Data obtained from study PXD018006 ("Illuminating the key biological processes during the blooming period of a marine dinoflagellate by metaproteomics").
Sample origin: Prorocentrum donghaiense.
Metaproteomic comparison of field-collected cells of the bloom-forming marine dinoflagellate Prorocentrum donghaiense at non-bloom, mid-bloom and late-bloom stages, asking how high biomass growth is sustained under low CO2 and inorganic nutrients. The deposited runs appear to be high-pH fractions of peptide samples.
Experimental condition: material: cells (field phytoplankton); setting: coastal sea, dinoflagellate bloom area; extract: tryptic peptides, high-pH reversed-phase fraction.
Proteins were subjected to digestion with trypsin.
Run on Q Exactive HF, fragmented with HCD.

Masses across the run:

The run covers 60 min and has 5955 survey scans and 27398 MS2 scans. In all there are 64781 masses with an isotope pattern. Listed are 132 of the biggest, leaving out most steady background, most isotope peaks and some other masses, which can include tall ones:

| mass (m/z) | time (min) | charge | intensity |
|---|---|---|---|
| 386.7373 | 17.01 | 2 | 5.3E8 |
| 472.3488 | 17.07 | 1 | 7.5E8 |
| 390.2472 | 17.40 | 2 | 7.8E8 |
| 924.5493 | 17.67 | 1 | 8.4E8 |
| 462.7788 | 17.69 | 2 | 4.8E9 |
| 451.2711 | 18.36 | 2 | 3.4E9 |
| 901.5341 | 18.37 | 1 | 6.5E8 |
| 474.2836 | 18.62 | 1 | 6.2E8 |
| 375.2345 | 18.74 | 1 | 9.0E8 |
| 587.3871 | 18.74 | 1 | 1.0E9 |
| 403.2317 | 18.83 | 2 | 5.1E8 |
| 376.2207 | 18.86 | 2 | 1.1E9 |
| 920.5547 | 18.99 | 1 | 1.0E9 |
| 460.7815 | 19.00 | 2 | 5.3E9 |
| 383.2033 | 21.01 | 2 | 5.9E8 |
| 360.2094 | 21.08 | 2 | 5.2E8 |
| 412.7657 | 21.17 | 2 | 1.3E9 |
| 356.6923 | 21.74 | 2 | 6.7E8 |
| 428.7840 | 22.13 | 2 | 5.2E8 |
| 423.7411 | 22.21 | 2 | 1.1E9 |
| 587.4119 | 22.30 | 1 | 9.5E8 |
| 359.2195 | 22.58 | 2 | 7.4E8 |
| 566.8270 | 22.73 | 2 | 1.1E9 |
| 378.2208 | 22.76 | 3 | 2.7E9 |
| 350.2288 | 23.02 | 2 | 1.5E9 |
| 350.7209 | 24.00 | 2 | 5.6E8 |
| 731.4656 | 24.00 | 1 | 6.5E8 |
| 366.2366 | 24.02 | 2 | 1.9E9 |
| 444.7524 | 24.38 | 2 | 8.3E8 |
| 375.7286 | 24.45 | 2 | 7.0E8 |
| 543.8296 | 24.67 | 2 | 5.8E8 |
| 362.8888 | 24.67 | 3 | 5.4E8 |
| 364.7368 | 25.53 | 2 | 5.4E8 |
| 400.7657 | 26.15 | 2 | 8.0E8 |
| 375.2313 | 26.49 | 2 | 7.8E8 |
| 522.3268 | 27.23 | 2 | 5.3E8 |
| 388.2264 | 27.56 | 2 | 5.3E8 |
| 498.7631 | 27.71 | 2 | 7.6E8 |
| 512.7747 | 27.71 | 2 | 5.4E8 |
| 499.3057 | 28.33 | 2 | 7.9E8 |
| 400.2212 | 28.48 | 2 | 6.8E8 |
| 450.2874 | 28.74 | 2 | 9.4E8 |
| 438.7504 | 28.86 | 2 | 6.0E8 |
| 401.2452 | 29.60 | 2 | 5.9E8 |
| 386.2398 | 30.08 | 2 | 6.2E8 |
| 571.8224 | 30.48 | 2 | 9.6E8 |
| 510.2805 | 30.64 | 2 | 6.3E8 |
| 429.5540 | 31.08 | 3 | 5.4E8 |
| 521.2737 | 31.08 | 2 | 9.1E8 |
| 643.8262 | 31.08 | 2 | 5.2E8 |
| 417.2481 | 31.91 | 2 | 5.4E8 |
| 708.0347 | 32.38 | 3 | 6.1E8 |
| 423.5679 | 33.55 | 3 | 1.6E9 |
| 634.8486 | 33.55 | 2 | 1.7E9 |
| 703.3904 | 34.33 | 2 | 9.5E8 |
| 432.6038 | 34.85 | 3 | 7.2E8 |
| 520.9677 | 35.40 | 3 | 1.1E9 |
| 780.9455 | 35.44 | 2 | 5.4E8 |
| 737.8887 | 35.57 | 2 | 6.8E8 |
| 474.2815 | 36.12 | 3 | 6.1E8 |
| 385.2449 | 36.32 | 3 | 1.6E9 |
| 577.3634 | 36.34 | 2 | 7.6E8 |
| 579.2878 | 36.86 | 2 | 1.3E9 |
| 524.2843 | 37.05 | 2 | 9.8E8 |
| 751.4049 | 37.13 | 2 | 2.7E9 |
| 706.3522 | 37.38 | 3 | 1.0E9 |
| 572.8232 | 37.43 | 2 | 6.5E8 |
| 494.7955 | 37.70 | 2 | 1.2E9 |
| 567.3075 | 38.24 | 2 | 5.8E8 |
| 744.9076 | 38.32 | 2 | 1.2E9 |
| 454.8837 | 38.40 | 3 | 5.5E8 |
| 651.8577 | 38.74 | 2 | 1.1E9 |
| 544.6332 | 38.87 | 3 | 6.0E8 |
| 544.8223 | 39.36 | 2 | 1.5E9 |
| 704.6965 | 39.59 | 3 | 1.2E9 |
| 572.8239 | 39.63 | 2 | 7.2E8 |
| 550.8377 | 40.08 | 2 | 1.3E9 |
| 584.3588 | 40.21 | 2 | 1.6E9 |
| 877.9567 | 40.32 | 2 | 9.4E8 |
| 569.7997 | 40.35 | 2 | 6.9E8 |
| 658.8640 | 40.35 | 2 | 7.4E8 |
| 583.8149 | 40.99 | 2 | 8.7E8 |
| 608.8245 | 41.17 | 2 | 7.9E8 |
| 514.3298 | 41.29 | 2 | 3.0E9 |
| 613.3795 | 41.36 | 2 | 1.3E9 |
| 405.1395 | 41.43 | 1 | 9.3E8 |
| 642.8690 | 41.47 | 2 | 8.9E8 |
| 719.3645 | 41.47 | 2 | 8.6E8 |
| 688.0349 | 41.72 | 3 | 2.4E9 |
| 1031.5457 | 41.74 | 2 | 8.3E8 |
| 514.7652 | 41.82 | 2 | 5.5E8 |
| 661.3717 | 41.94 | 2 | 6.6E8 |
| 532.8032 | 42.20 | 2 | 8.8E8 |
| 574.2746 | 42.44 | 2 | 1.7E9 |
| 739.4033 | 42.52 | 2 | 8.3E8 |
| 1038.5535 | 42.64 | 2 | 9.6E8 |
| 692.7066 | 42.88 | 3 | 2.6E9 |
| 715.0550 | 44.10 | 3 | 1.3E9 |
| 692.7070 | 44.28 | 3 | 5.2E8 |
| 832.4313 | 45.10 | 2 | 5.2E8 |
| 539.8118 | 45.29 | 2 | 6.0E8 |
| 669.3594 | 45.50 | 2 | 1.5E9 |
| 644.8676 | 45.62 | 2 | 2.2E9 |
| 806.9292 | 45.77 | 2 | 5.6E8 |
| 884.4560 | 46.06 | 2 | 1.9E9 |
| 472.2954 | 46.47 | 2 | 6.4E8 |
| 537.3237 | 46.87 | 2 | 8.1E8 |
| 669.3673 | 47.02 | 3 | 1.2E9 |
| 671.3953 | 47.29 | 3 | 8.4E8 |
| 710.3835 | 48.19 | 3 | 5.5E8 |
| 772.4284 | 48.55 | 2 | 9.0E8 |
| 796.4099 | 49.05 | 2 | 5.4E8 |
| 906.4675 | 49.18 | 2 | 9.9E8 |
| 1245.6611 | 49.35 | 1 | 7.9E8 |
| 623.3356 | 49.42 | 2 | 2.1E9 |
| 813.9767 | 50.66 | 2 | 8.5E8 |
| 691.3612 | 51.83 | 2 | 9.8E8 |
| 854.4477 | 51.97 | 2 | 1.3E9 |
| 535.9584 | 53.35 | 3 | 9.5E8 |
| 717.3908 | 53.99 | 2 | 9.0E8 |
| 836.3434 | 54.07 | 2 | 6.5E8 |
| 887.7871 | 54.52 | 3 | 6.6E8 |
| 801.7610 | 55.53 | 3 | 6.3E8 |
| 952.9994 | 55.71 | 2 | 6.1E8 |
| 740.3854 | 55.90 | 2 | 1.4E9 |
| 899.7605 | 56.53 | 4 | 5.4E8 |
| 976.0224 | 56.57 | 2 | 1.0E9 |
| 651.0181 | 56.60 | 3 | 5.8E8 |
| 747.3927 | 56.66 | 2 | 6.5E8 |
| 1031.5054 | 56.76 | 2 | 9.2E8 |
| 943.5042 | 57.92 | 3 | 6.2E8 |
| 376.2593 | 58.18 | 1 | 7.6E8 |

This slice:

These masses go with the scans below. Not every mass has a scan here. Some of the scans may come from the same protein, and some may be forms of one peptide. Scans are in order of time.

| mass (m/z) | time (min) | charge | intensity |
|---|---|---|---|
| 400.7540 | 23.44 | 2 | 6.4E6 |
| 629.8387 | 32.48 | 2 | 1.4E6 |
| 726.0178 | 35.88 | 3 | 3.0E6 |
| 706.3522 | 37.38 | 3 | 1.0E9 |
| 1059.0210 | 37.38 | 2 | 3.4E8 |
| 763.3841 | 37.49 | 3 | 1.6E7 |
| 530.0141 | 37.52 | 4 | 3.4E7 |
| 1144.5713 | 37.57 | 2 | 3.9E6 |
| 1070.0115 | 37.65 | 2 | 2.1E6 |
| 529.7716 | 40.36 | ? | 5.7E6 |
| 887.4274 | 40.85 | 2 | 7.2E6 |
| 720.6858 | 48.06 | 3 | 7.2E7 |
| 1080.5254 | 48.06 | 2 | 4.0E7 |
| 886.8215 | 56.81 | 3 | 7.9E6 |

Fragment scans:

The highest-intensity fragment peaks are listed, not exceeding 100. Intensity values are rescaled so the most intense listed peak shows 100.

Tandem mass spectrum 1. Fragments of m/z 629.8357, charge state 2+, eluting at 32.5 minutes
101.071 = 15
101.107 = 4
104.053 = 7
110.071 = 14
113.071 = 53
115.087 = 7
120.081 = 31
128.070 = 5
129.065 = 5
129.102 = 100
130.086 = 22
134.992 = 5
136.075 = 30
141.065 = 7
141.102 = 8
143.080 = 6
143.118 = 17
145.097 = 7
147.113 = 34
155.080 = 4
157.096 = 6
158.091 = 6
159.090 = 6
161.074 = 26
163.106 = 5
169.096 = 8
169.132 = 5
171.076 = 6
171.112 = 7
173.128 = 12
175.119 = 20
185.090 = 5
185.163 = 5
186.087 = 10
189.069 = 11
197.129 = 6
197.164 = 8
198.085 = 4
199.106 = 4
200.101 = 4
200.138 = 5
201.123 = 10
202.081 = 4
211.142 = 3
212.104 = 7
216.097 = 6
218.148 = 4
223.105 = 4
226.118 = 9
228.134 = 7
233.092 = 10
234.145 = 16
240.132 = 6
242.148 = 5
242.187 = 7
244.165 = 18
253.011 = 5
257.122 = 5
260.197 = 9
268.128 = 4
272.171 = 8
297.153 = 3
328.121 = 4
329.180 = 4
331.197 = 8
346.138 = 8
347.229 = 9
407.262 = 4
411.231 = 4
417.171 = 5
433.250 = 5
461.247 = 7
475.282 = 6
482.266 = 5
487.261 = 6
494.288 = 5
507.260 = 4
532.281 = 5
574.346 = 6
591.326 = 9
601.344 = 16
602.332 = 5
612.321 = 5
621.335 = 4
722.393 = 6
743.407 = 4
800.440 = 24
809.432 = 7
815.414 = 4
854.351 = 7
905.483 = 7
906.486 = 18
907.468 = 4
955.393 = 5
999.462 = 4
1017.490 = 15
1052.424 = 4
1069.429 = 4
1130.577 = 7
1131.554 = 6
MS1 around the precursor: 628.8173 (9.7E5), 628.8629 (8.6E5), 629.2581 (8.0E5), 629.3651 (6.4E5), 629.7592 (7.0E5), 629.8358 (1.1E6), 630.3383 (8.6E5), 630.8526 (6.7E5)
Sequences that fit:
1. KLSDASYSFLK 0.75
Peak labels: 101.107: a1, 120.081: imm(F), 129.102: y1-H2O, 130.086: y1-NH3, 136.075: imm(Y), 147.113: y1, 242.187: b2, 260.197: y2, 329.180: y5++, 407.262: y3, 494.288: y4, 621.335: prec-NH3++, 815.414: y7, 999.462: b9, 1017.490: y9, 1130.577: y10

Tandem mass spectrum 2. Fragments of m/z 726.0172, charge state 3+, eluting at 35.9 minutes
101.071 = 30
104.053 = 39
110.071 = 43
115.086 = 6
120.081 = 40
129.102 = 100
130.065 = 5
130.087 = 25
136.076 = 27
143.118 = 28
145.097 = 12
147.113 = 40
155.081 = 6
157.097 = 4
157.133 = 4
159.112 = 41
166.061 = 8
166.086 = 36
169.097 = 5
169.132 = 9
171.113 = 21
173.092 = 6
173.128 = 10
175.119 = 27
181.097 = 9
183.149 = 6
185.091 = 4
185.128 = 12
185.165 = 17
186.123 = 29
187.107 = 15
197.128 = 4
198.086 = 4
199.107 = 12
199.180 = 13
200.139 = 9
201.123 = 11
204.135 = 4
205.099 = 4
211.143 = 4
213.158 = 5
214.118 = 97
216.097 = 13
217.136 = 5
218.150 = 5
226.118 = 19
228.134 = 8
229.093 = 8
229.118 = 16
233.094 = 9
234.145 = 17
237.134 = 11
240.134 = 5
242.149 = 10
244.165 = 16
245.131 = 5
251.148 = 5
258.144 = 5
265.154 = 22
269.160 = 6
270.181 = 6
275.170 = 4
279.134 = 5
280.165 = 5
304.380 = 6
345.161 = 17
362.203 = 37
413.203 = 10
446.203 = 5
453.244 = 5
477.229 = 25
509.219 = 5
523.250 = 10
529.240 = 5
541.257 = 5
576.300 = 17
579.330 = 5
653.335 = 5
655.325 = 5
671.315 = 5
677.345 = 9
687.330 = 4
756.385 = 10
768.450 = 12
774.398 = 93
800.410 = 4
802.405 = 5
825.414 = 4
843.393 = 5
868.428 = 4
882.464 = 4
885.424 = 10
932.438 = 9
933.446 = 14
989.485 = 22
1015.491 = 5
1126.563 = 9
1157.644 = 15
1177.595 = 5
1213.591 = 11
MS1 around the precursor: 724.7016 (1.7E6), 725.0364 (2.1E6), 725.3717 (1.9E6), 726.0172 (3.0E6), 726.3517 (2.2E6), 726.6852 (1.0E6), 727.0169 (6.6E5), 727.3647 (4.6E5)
Sequences that fit:
1. (carb)-GLMTTIHAM(ox)TASQPTVDGASK 0.90
From: Glyceraldehyde-3-phosphate dehydrogenase (GAPDH, T2B2L6, Prorocentrum donghaiense)
Peak labels: 101.071: imm(Q), 104.053: imm(M), 110.071: imm(H), 129.102: y1-H2O, 130.087: y1-NH3, 147.113: y1, 173.092: y4-NH3++, 186.123: a2, 198.086: GAS-H2O internal, 214.118: b2, 216.097: GAS internal, 234.145: y2, 345.161: b3, 362.203: y4, 413.203: PTVD internal, 446.203: b4, 453.244: TTIH internal, 477.229: y5, 529.240: b5-H2O, 541.257: PTVDGA internal, 576.300: y6, 677.345: y7, 756.385: y8-H2O, 774.398: y8, 868.428: b8, 885.424: y9-NH3, 989.485: y10

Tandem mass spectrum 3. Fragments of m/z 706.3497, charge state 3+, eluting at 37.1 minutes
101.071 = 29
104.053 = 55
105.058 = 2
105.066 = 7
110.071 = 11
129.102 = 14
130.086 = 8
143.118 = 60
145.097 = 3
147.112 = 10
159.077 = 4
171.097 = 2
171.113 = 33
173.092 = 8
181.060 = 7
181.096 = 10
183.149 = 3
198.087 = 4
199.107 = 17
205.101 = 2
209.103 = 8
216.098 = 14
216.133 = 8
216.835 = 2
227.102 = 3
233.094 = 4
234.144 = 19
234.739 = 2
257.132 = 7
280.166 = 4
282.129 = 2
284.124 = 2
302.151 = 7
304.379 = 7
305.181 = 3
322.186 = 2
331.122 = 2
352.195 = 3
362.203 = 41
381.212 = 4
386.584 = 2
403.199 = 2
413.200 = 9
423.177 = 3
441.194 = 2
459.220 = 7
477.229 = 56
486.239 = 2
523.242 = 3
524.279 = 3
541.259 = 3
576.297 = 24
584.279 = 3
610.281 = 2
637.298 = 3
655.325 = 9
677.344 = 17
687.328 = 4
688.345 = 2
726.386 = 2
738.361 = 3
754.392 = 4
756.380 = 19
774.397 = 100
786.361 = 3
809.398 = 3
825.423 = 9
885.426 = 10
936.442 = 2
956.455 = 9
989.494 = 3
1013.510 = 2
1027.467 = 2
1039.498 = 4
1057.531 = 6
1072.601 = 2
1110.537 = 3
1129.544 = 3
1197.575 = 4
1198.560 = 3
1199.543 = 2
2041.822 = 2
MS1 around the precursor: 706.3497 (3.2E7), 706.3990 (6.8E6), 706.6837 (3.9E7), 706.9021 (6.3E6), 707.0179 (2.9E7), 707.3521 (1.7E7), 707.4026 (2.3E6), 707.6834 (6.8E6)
Against scan 2, the neutral mass is about 59.00 Da lighter. Shared peaks include that scan's y1, y2, y4, y5, y6, y7, y8 and y10.
Sequences that fit:
1. GLMTTIHAMTASQPTVDGASK 0.99
From: Glyceraldehyde-3-phosphate dehydrogenase (GAPDH, T2B2L6, Prorocentrum donghaiense)
Peak labels: 101.071: imm(Q), 104.053: imm(M), 105.058: imm(M) isotope, 110.071: imm(H), 129.102: y1-H2O, 130.086: y1-NH3, 143.118: a2, 147.112: y1, 159.077: AS internal, 171.113: b2, 173.092: y4-NH3++, 181.096: PT-H2O internal, 198.087: SQ-H2O internal, 199.107: PT internal, 205.101: MT-CO internal, 209.103: HA internal, 216.098: SQ internal, 216.133: y2-H2O, 233.094: MT internal, 234.144: y2, 302.151: b3, 305.181: y3, 322.186: IHA internal, 331.122: DGAS internal, 352.195: TIH internal, 362.203: y4, 403.199: b4, 413.200: PTVD internal, 441.194: HAMT internal, 459.220: y5-H2O, 477.229: y5, 486.239: b5-H2O, 541.259: PTVDGA internal, 576.297: y6, 677.344: y7, 754.392: b7, 756.380: y8-H2O, 774.397: y8, 825.423: b8, 885.426: y9-NH3, 989.494: y10, 1039.498: b10-H2O, 1110.537: b11-H2O, 1197.575: b12-H2O

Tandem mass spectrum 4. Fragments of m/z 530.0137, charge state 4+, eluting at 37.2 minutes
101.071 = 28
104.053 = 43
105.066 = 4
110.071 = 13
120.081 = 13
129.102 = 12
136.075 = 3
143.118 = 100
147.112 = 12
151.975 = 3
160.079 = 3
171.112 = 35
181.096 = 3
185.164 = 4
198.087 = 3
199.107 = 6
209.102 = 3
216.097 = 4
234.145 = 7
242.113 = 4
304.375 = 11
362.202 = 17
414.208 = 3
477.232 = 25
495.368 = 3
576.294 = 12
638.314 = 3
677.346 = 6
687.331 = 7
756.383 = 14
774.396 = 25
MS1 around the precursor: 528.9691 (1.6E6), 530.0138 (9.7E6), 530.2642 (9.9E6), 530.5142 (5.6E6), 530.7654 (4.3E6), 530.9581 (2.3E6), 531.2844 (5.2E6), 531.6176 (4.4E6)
Sequences that fit:
1. GLM(ox)TTIHAMTAAQPTVDGASK 0.75
2. GLMTTIHAMTASQPTVDGASK 0.15
Different peptides fit this precursor.
Peak labels (best match): 101.071: imm(Q), 104.053: imm(M), 110.071: imm(H), 129.102: y1-H2O, 143.118: a2, 147.112: y1, 171.112: b2, 181.096: PT-H2O internal, 198.087: GAS-H2O internal, 199.107: PT internal, 209.102: HA internal, 216.097: GAS internal, 234.145: y2, 362.202: y4, 477.232: y5, 576.294: y6, 677.346: y7, 687.331: y20+++, 756.383: y8-H2O, 774.396: y8

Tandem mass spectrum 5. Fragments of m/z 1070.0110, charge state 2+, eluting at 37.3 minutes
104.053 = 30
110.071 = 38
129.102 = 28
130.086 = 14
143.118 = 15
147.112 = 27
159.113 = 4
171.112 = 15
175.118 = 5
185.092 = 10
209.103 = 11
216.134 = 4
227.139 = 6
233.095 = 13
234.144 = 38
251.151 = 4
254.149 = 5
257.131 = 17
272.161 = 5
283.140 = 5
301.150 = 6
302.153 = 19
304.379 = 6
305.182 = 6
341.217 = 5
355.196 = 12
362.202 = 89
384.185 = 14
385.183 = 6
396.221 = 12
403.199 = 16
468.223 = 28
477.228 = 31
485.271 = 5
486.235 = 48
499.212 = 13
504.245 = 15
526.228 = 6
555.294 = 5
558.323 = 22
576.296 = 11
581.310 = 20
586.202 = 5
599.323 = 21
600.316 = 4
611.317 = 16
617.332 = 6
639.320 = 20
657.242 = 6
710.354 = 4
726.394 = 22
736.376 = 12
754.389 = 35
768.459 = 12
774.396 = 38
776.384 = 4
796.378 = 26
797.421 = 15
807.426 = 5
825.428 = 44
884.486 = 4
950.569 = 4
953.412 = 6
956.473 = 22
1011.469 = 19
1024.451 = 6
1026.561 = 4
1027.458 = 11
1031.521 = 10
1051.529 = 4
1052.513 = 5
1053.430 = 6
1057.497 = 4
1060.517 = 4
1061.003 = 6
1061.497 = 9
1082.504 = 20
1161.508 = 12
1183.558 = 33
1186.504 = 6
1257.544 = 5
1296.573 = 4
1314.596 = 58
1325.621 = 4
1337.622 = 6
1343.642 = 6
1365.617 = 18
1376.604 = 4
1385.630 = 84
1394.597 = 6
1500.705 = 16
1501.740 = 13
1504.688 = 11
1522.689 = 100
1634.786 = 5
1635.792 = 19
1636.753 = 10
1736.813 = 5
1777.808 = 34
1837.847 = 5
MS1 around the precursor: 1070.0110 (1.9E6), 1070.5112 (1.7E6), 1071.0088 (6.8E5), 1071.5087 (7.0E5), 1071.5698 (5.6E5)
Against scan 3, the neutral mass is about 21.98 Da heavier. Shared peaks include that scan's b3, b4, b7, b8, y1, y2, y3 and y4. Shifted by that mass: that scan's y5 to 499.212, y8 to 796.378, y10 to 1011.469.
Sequences that fit:
1. GLMTTIHAMTASQPTVDGASK with a sodium ion in place of a proton (+21.982 Da); the site is not settled 0.90
From: Glyceraldehyde-3-phosphate dehydrogenase (GAPDH, T2B2L6, Prorocentrum donghaiense)
Peak labels: 104.053: imm(M), 110.071: imm(H), 129.102: y1-H2O, 130.086: y1-NH3, 143.118: a2, 147.112: y1, 171.112: b2, 209.103: HA internal, 216.134: y2-H2O, 233.095: MT internal, 234.144: y2, 251.151: IH internal, 302.153: b3, 305.182: y3, 362.202: y4, 384.185: ASQP internal, 403.199: b4, 486.235: b5-H2O, 499.212: y5, 504.245: b5, 599.323: b6-H2O, 617.332: b6, 726.394: a7, 736.376: b7-H2O, 754.389: b7, 796.378: y8, 807.426: b8-H2O, 825.428: b8, 956.473: b9, 1011.469: y10, 1061.003: prec-H2O++, 1061.497: prec-NH3++, 1082.504: y11, 1183.558: y12, 1296.573: y13-H2O, 1314.596: y13, 1325.621: b13-H2O, 1343.642: b13, 1385.630: y14, 1504.688: y15-H2O, 1522.689: y15, 1635.792: y16, 1736.813: y17, 1777.808: b17, 1837.847: y18

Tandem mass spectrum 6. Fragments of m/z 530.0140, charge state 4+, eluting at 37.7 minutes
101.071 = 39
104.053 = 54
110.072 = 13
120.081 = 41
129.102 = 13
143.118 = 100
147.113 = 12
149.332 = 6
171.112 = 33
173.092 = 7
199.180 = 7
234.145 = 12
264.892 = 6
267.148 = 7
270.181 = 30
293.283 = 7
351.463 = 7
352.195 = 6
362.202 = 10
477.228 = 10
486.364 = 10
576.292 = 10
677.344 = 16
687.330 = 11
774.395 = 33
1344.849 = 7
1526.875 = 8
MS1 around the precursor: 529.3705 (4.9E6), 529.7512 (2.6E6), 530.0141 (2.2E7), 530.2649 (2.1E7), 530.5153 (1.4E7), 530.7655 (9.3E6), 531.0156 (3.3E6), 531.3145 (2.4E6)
Sequences that fit:
1. GLM(ox)TTIHAMTAAQPTVDGASK 0.75
2. GLMTTIHAMTASQPTVDGASK 0.15
Different peptides fit this precursor.
Peak labels (best match): 101.071: imm(Q), 104.053: imm(M), 110.072: imm(H), 129.102: y1-H2O, 143.118: a2, 147.113: y1, 171.112: b2, 173.092: y4-NH3++, 234.145: y2, 352.195: TIH internal, 362.202: y4, 477.228: y5, 576.292: y6, 677.344: y7, 687.330: y20+++, 774.395: y8

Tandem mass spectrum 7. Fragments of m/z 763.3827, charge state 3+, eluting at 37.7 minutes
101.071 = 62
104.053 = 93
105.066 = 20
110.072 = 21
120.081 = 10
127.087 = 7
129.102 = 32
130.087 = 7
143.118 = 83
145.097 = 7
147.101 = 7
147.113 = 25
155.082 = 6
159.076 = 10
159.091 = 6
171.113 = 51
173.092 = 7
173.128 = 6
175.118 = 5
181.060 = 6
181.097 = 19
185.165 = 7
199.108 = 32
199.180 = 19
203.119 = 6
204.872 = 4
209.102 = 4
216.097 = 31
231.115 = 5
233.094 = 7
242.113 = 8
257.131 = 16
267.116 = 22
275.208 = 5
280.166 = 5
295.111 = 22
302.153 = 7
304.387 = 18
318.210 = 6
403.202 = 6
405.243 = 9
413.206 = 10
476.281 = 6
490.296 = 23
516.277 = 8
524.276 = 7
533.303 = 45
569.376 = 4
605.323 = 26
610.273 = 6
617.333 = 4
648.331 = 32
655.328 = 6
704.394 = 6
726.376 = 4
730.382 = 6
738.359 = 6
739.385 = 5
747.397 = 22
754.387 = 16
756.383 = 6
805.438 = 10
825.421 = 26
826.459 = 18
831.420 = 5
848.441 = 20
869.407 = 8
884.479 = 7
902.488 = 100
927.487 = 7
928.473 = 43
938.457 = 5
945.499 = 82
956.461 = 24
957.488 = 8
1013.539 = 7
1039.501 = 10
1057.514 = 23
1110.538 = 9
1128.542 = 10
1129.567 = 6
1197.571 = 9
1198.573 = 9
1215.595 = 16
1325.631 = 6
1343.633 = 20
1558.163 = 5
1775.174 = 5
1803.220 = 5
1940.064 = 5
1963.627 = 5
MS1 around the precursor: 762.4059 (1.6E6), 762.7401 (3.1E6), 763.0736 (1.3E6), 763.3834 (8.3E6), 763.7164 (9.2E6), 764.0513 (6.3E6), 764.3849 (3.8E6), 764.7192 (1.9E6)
Compared with scan 3, the neutral mass is about 171.10 Da heavier. Recurring here: scan 3's b2, b3, b4, b7, b8 and y1. Shifted by that mass: that scan's y2 to 405.243 (y3 here), y3 to 476.281 (y4 here), y4 to 533.303 (y5 here), y5 to 648.331 (y6 here), y6 to 747.397 (y7 here).
Sequences that fit:
1. GLMTTIHAMTASQPTVDGASK(carb)K 0.90
From: Glyceraldehyde-3-phosphate dehydrogenase (GAPDH, T2B2L6, Prorocentrum donghaiense)
Peak labels: 101.071: imm(Q), 104.053: imm(M), 110.072: imm(H), 129.102: y1-H2O, 130.087: y1-NH3, 143.118: a2, 145.097: TA-CO internal, 147.113: y1, 155.082: TA-H2O internal, 159.076: AS internal, 171.113: b2, 173.092: TA internal, 181.097: PT-H2O internal, 199.108: PT internal, 209.102: HA internal, 216.097: SQ internal, 233.094: MT internal, 302.153: b3, 318.210: y2, 403.202: b4, 405.243: y3, 476.281: y4, 516.277: y5-NH3, 533.303: y5, 617.333: b6, 648.331: y6, 730.382: y7-NH3, 747.397: y7, 754.387: b7, 825.421: b8, 831.420: y8-NH3, 848.441: y8, 869.407: b17-H2O++, 927.487: y9-H2O, 928.473: y9-NH3, 938.457: b9-H2O, 945.499: y9, 956.461: b9, 1039.501: b10-H2O, 1057.514: b10, 1110.538: b11-H2O, 1128.542: b11, 1197.571: b12-H2O, 1198.573: b12-H2O isotope, 1215.595: b12, 1325.631: b13-H2O, 1343.633: b13

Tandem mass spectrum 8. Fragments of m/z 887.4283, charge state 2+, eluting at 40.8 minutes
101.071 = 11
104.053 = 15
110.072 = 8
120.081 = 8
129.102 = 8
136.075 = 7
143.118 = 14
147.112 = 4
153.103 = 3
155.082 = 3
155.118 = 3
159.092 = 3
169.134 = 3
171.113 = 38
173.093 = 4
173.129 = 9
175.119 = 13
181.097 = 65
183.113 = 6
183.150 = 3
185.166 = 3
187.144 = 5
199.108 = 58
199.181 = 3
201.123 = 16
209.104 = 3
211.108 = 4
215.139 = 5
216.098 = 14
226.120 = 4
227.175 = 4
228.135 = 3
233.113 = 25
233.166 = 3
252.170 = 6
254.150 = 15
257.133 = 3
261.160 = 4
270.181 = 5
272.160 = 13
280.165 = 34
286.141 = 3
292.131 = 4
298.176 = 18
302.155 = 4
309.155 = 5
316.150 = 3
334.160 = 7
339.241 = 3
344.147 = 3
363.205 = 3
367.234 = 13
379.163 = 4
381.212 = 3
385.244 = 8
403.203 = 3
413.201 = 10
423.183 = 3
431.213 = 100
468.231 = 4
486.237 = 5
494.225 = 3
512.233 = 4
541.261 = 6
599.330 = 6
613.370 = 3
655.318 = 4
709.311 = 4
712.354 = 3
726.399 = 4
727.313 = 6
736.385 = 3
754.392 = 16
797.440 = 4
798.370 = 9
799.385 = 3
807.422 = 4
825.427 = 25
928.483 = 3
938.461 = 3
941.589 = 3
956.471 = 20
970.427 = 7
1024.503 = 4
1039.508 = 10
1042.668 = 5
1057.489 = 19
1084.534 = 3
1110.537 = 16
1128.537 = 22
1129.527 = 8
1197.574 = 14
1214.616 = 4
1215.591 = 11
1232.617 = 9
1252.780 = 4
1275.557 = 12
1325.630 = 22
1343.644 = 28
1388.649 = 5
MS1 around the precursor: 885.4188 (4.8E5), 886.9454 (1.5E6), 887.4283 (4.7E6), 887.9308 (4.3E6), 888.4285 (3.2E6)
Compared with scan 3, this peptide measures about 343.19 Da lighter. Shared peaks include that scan's b2, b3, b4, b7 and b8. Moved by the same mass: that scan's y6 to 233.113 (y2 here), y7 to 334.160 (y3 here), y8 to 431.213 (y4 here).
Sequences that fit:
1. GLMTTIHAMTASQPTVD 0.99
From: Glyceraldehyde-3-phosphate dehydrogenase (GAPDH, T2B2L6, Prorocentrum donghaiense)
Peak labels: 101.071: imm(Q), 104.053: imm(M), 110.072: imm(H), 143.118: a2, 153.103: b2-H2O, 155.082: TA-H2O internal, 171.113: b2, 173.093: TA internal, 173.129: TV-CO internal, 181.097: PT-H2O internal, 183.113: TV-H2O internal, 187.144: TI-CO internal, 199.108: PT internal, 201.123: TV internal, 209.104: HA internal, 215.139: TI internal, 216.098: SQ internal, 226.120: QP internal, 233.113: y2, 280.165: PTV-H2O internal, 298.176: PTV internal, 302.155: b3, 316.150: y3-H2O, 334.160: y3, 403.203: b4, 413.201: y4-H2O, 431.213: y4, 486.237: b5-H2O, 541.261: y5-H2O, 599.330: b6-H2O, 726.399: a7, 736.385: b7-H2O, 754.392: b7, 807.422: b8-H2O, 825.427: b8, 938.461: b9-H2O, 956.471: b9, 1039.508: b10-H2O, 1110.537: b11-H2O, 1197.574: b12-H2O, 1215.591: b12, 1325.630: b13-H2O, 1343.644: b13

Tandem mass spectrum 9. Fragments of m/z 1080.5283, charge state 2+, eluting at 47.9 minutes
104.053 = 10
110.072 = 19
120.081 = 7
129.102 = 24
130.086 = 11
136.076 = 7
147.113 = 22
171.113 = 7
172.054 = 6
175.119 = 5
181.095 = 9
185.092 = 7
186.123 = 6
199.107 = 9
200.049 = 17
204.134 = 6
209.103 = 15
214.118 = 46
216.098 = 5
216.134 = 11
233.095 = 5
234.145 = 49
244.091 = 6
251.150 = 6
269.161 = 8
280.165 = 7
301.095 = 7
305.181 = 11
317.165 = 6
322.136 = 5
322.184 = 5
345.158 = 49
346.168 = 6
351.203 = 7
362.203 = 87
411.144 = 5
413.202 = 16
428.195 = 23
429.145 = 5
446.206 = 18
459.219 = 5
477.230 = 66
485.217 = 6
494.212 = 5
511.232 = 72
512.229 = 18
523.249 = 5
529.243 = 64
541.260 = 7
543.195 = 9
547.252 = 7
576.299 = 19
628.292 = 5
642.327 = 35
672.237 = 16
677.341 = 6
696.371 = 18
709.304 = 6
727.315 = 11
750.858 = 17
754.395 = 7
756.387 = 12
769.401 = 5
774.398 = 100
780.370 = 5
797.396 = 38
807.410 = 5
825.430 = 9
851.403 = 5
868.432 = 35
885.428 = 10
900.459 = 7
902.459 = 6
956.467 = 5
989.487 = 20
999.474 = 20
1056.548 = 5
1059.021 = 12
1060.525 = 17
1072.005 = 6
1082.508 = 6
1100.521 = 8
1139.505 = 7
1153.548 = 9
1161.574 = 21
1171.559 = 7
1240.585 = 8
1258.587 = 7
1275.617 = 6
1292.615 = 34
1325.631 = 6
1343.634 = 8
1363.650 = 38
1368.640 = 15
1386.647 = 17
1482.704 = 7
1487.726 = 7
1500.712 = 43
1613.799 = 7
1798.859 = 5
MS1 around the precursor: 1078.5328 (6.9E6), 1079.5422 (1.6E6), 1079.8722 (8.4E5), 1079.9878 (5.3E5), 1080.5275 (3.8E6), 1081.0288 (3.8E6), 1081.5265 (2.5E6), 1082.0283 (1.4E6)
Relative to scan 2, the neutral mass is about 15.99 Da lighter. The peaks in common include scan 2's y1, y2, y4, y5, y6, y7, y8 and y10.
Sequences that fit:
1. (carb)-GLMTTIHAMTASQPTVDGASK 0.80
From: Glyceraldehyde-3-phosphate dehydrogenase (GAPDH, T2B2L6, Prorocentrum donghaiense), if the peptide is right
Peak labels: 104.053: imm(M), 110.072: imm(H), 129.102: y1-H2O, 130.086: y1-NH3, 147.113: y1, 171.113: PT-CO internal, 181.095: PT-H2O internal, 186.123: a2, 199.107: PT internal, 209.103: HA internal, 214.118: b2, 216.098: SQ internal, 216.134: y2-H2O, 233.095: MT internal, 234.145: y2, 244.091: DGA internal, 251.150: IH internal, 305.181: y3, 317.165: a3, 345.158: b3, 362.203: y4, 413.202: PTVD internal, 428.195: b4-H2O, 446.206: b4, 459.219: y5-H2O, 477.230: y5, 529.243: b5-H2O, 541.260: PTVDGA internal, 547.252: b5, 576.299: y6, 642.327: b6-H2O, 677.341: y7, 750.858: y15++, 756.387: y8-H2O, 769.401: a7, 774.398: y8, 797.396: b7, 868.432: b8, 885.428: y9-NH3, 902.459: y9, 989.487: y10, 999.474: b9, 1060.525: y11, 1072.005: prec-NH3++, 1082.508: b10-H2O, 1100.521: b10, 1153.548: b11-H2O, 1161.574: y12, 1171.559: b11, 1240.585: b12-H2O, 1258.587: b12, 1292.615: y13, 1363.650: y14, 1368.640: b13-H2O, 1386.647: b13, 1482.704: y15-H2O, 1500.712: y15, 1613.799: y16, 1798.859: b17

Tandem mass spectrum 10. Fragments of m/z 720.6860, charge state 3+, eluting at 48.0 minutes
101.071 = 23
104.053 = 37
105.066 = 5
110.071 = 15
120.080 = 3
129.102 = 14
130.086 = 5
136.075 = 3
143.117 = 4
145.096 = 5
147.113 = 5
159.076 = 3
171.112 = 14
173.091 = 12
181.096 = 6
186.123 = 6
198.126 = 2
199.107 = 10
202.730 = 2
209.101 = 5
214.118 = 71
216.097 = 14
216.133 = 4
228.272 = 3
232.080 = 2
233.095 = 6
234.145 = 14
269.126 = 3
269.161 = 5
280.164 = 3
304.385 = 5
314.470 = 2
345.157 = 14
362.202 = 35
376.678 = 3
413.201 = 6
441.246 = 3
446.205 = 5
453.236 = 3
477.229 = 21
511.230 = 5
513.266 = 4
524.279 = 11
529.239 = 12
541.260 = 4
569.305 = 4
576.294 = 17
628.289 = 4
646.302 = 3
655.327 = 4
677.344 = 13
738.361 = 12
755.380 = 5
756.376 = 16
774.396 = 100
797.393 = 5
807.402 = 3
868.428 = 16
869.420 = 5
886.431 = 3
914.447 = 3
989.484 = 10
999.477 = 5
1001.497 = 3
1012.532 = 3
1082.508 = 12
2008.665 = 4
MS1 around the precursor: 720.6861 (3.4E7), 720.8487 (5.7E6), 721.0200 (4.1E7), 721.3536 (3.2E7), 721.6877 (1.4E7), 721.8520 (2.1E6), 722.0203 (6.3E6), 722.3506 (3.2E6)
Against scan 2, this peptide measures about 15.99 Da lighter. Recurring here: that scan's y1, y2, y4, y5, y6, y7, y8 and y10.
Sequences that fit:
1. (carb)-GLMTTIHAMTASQPTVDGASK 0.90
From: Glyceraldehyde-3-phosphate dehydrogenase (GAPDH, T2B2L6, Prorocentrum donghaiense)
Peak labels: 101.071: imm(Q), 104.053: imm(M), 110.071: imm(H), 129.102: y1-H2O, 130.086: y1-NH3, 147.113: y1, 159.076: AS internal, 171.112: PT-CO internal, 173.091: y4-NH3++, 181.096: PT-H2O internal, 186.123: a2, 199.107: PT internal, 209.101: HA internal, 214.118: b2, 216.097: SQ internal, 216.133: y2-H2O, 233.095: MT internal, 234.145: y2, 345.157: b3, 362.202: y4, 413.201: PTVD internal, 446.205: b4, 477.229: y5, 529.239: b5-H2O, 541.260: PTVDGA internal, 576.294: y6, 677.344: y7, 756.376: y8-H2O, 774.396: y8, 797.393: b7, 807.402: y16++, 868.428: b8, 989.484: y10, 999.477: b9, 1082.508: b10-H2O

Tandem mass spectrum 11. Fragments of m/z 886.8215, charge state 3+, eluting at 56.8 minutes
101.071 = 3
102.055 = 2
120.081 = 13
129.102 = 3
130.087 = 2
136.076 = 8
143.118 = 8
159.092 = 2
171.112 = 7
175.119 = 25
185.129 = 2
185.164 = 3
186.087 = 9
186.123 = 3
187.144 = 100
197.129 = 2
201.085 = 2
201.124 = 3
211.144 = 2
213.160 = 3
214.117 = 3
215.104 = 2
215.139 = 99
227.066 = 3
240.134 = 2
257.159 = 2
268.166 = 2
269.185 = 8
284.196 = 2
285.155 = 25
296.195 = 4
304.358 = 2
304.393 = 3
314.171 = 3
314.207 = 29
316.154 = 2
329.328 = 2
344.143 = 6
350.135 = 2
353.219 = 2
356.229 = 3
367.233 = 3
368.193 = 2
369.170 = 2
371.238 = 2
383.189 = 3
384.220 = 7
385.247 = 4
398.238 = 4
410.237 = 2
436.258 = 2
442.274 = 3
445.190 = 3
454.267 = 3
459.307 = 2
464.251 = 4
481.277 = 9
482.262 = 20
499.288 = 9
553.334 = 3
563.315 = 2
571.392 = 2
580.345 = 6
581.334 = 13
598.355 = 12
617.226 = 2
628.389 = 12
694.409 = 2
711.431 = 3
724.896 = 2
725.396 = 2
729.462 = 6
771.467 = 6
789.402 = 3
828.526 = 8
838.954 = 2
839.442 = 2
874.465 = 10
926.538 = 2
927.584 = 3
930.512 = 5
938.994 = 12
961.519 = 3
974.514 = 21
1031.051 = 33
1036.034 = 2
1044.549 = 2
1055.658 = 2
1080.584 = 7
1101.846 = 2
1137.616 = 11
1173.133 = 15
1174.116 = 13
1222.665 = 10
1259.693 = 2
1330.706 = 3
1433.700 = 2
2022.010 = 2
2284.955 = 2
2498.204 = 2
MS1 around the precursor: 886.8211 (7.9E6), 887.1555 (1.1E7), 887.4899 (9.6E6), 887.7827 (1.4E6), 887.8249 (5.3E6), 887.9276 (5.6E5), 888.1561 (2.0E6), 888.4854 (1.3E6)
Sequences that fit:
1. TLVANVLAEAVETASEIYRPTVGVR 0.99
From: Intraflagellar transport protein 22 homolog (PCOR1329_LOCUS37497, A0ABN9TBH7, Prorocentrum cordatum)
Peak labels: 102.055: imm(E), 136.076: imm(Y), 143.118: VA-CO internal, 171.112: VA internal, 175.119: y1, 185.129: LA internal, 185.164: LV-CO internal, 186.087: AN internal, 186.123: NV-CO internal, 187.144: a2, 197.129: b2-H2O, 201.085: AE internal, 201.124: TV internal, 213.160: LV internal, 214.117: NV internal, 215.139: b2, 257.159: y2-NH3, 284.196: LVA internal, 285.155: VAN internal, 296.195: b3-H2O, 314.171: LAE internal, 314.207: b3, 367.233: b4-H2O, 385.247: b4, 398.238: LVAN internal, 454.267: PTVGV internal, 481.277: b5-H2O, 482.262: b5-NH3, 499.288: b5, 580.345: b6-H2O, 581.334: b6-NH3, 598.355: b6, 628.389: y6, 694.409: b7-NH3, 711.431: b7, 724.896: y13++, 725.396: y13++ isotope, 838.954: y15++, 874.465: y16++, 930.512: y8-NH3, 938.994: y17++, 974.514: y18++, 1031.051: y19++, 1080.584: y20++, 1137.616: y21++, 1173.133: y22++, 1222.665: y23++, 1259.693: y11-NH3, 1330.706: y12-NH3

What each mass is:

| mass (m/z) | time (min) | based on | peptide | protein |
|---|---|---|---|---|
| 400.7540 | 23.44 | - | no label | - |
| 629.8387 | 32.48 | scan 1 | KLSDASYSFLK (uncertain) | - |
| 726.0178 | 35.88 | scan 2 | (carb)-GLMTTIHAM(ox)TASQPTVDGASK | GAPDH |
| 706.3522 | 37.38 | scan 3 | GLMTTIHAMTASQPTVDGASK | GAPDH |
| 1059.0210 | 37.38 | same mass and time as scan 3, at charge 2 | GLMTTIHAMTASQPTVDGASK | GAPDH |
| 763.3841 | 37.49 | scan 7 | GLMTTIHAMTASQPTVDGASK(carb)K | GAPDH |
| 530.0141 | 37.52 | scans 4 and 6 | GLM(ox)TTIHAMTAAQPTVDGASK (uncertain) | - |
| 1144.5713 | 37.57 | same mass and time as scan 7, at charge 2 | GLMTTIHAMTASQPTVDGASK(carb)K | GAPDH |
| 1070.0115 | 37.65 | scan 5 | GLMTTIHAMTASQPTVDGASK with a sodium ion in place of a proton (+21.982 Da) (unlocalised) | GAPDH |
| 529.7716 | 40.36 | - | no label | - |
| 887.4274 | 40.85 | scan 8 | GLMTTIHAMTASQPTVD | GAPDH |
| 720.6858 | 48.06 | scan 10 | (carb)-GLMTTIHAMTASQPTVDGASK | GAPDH |
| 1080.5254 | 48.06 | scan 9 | (carb)-GLMTTIHAMTASQPTVDGASK (uncertain) | GAPDH, if the peptide is right |
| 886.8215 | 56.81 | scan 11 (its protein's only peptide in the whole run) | TLVANVLAEAVETASEIYRPTVGVR | Intraflagellar transport protein 22 homolog (A0ABN9TBH7) (rests on one peptide) |

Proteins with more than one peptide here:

- Scans 2, 3, 5, 7, 8 and 10: 3 peptides of Glyceraldehyde-3-phosphate dehydrogenase (GAPDH, T2B2L6, Prorocentrum donghaiense). These scans cover residues 153-174 of its 317 residues. Scan 9 may belong here too.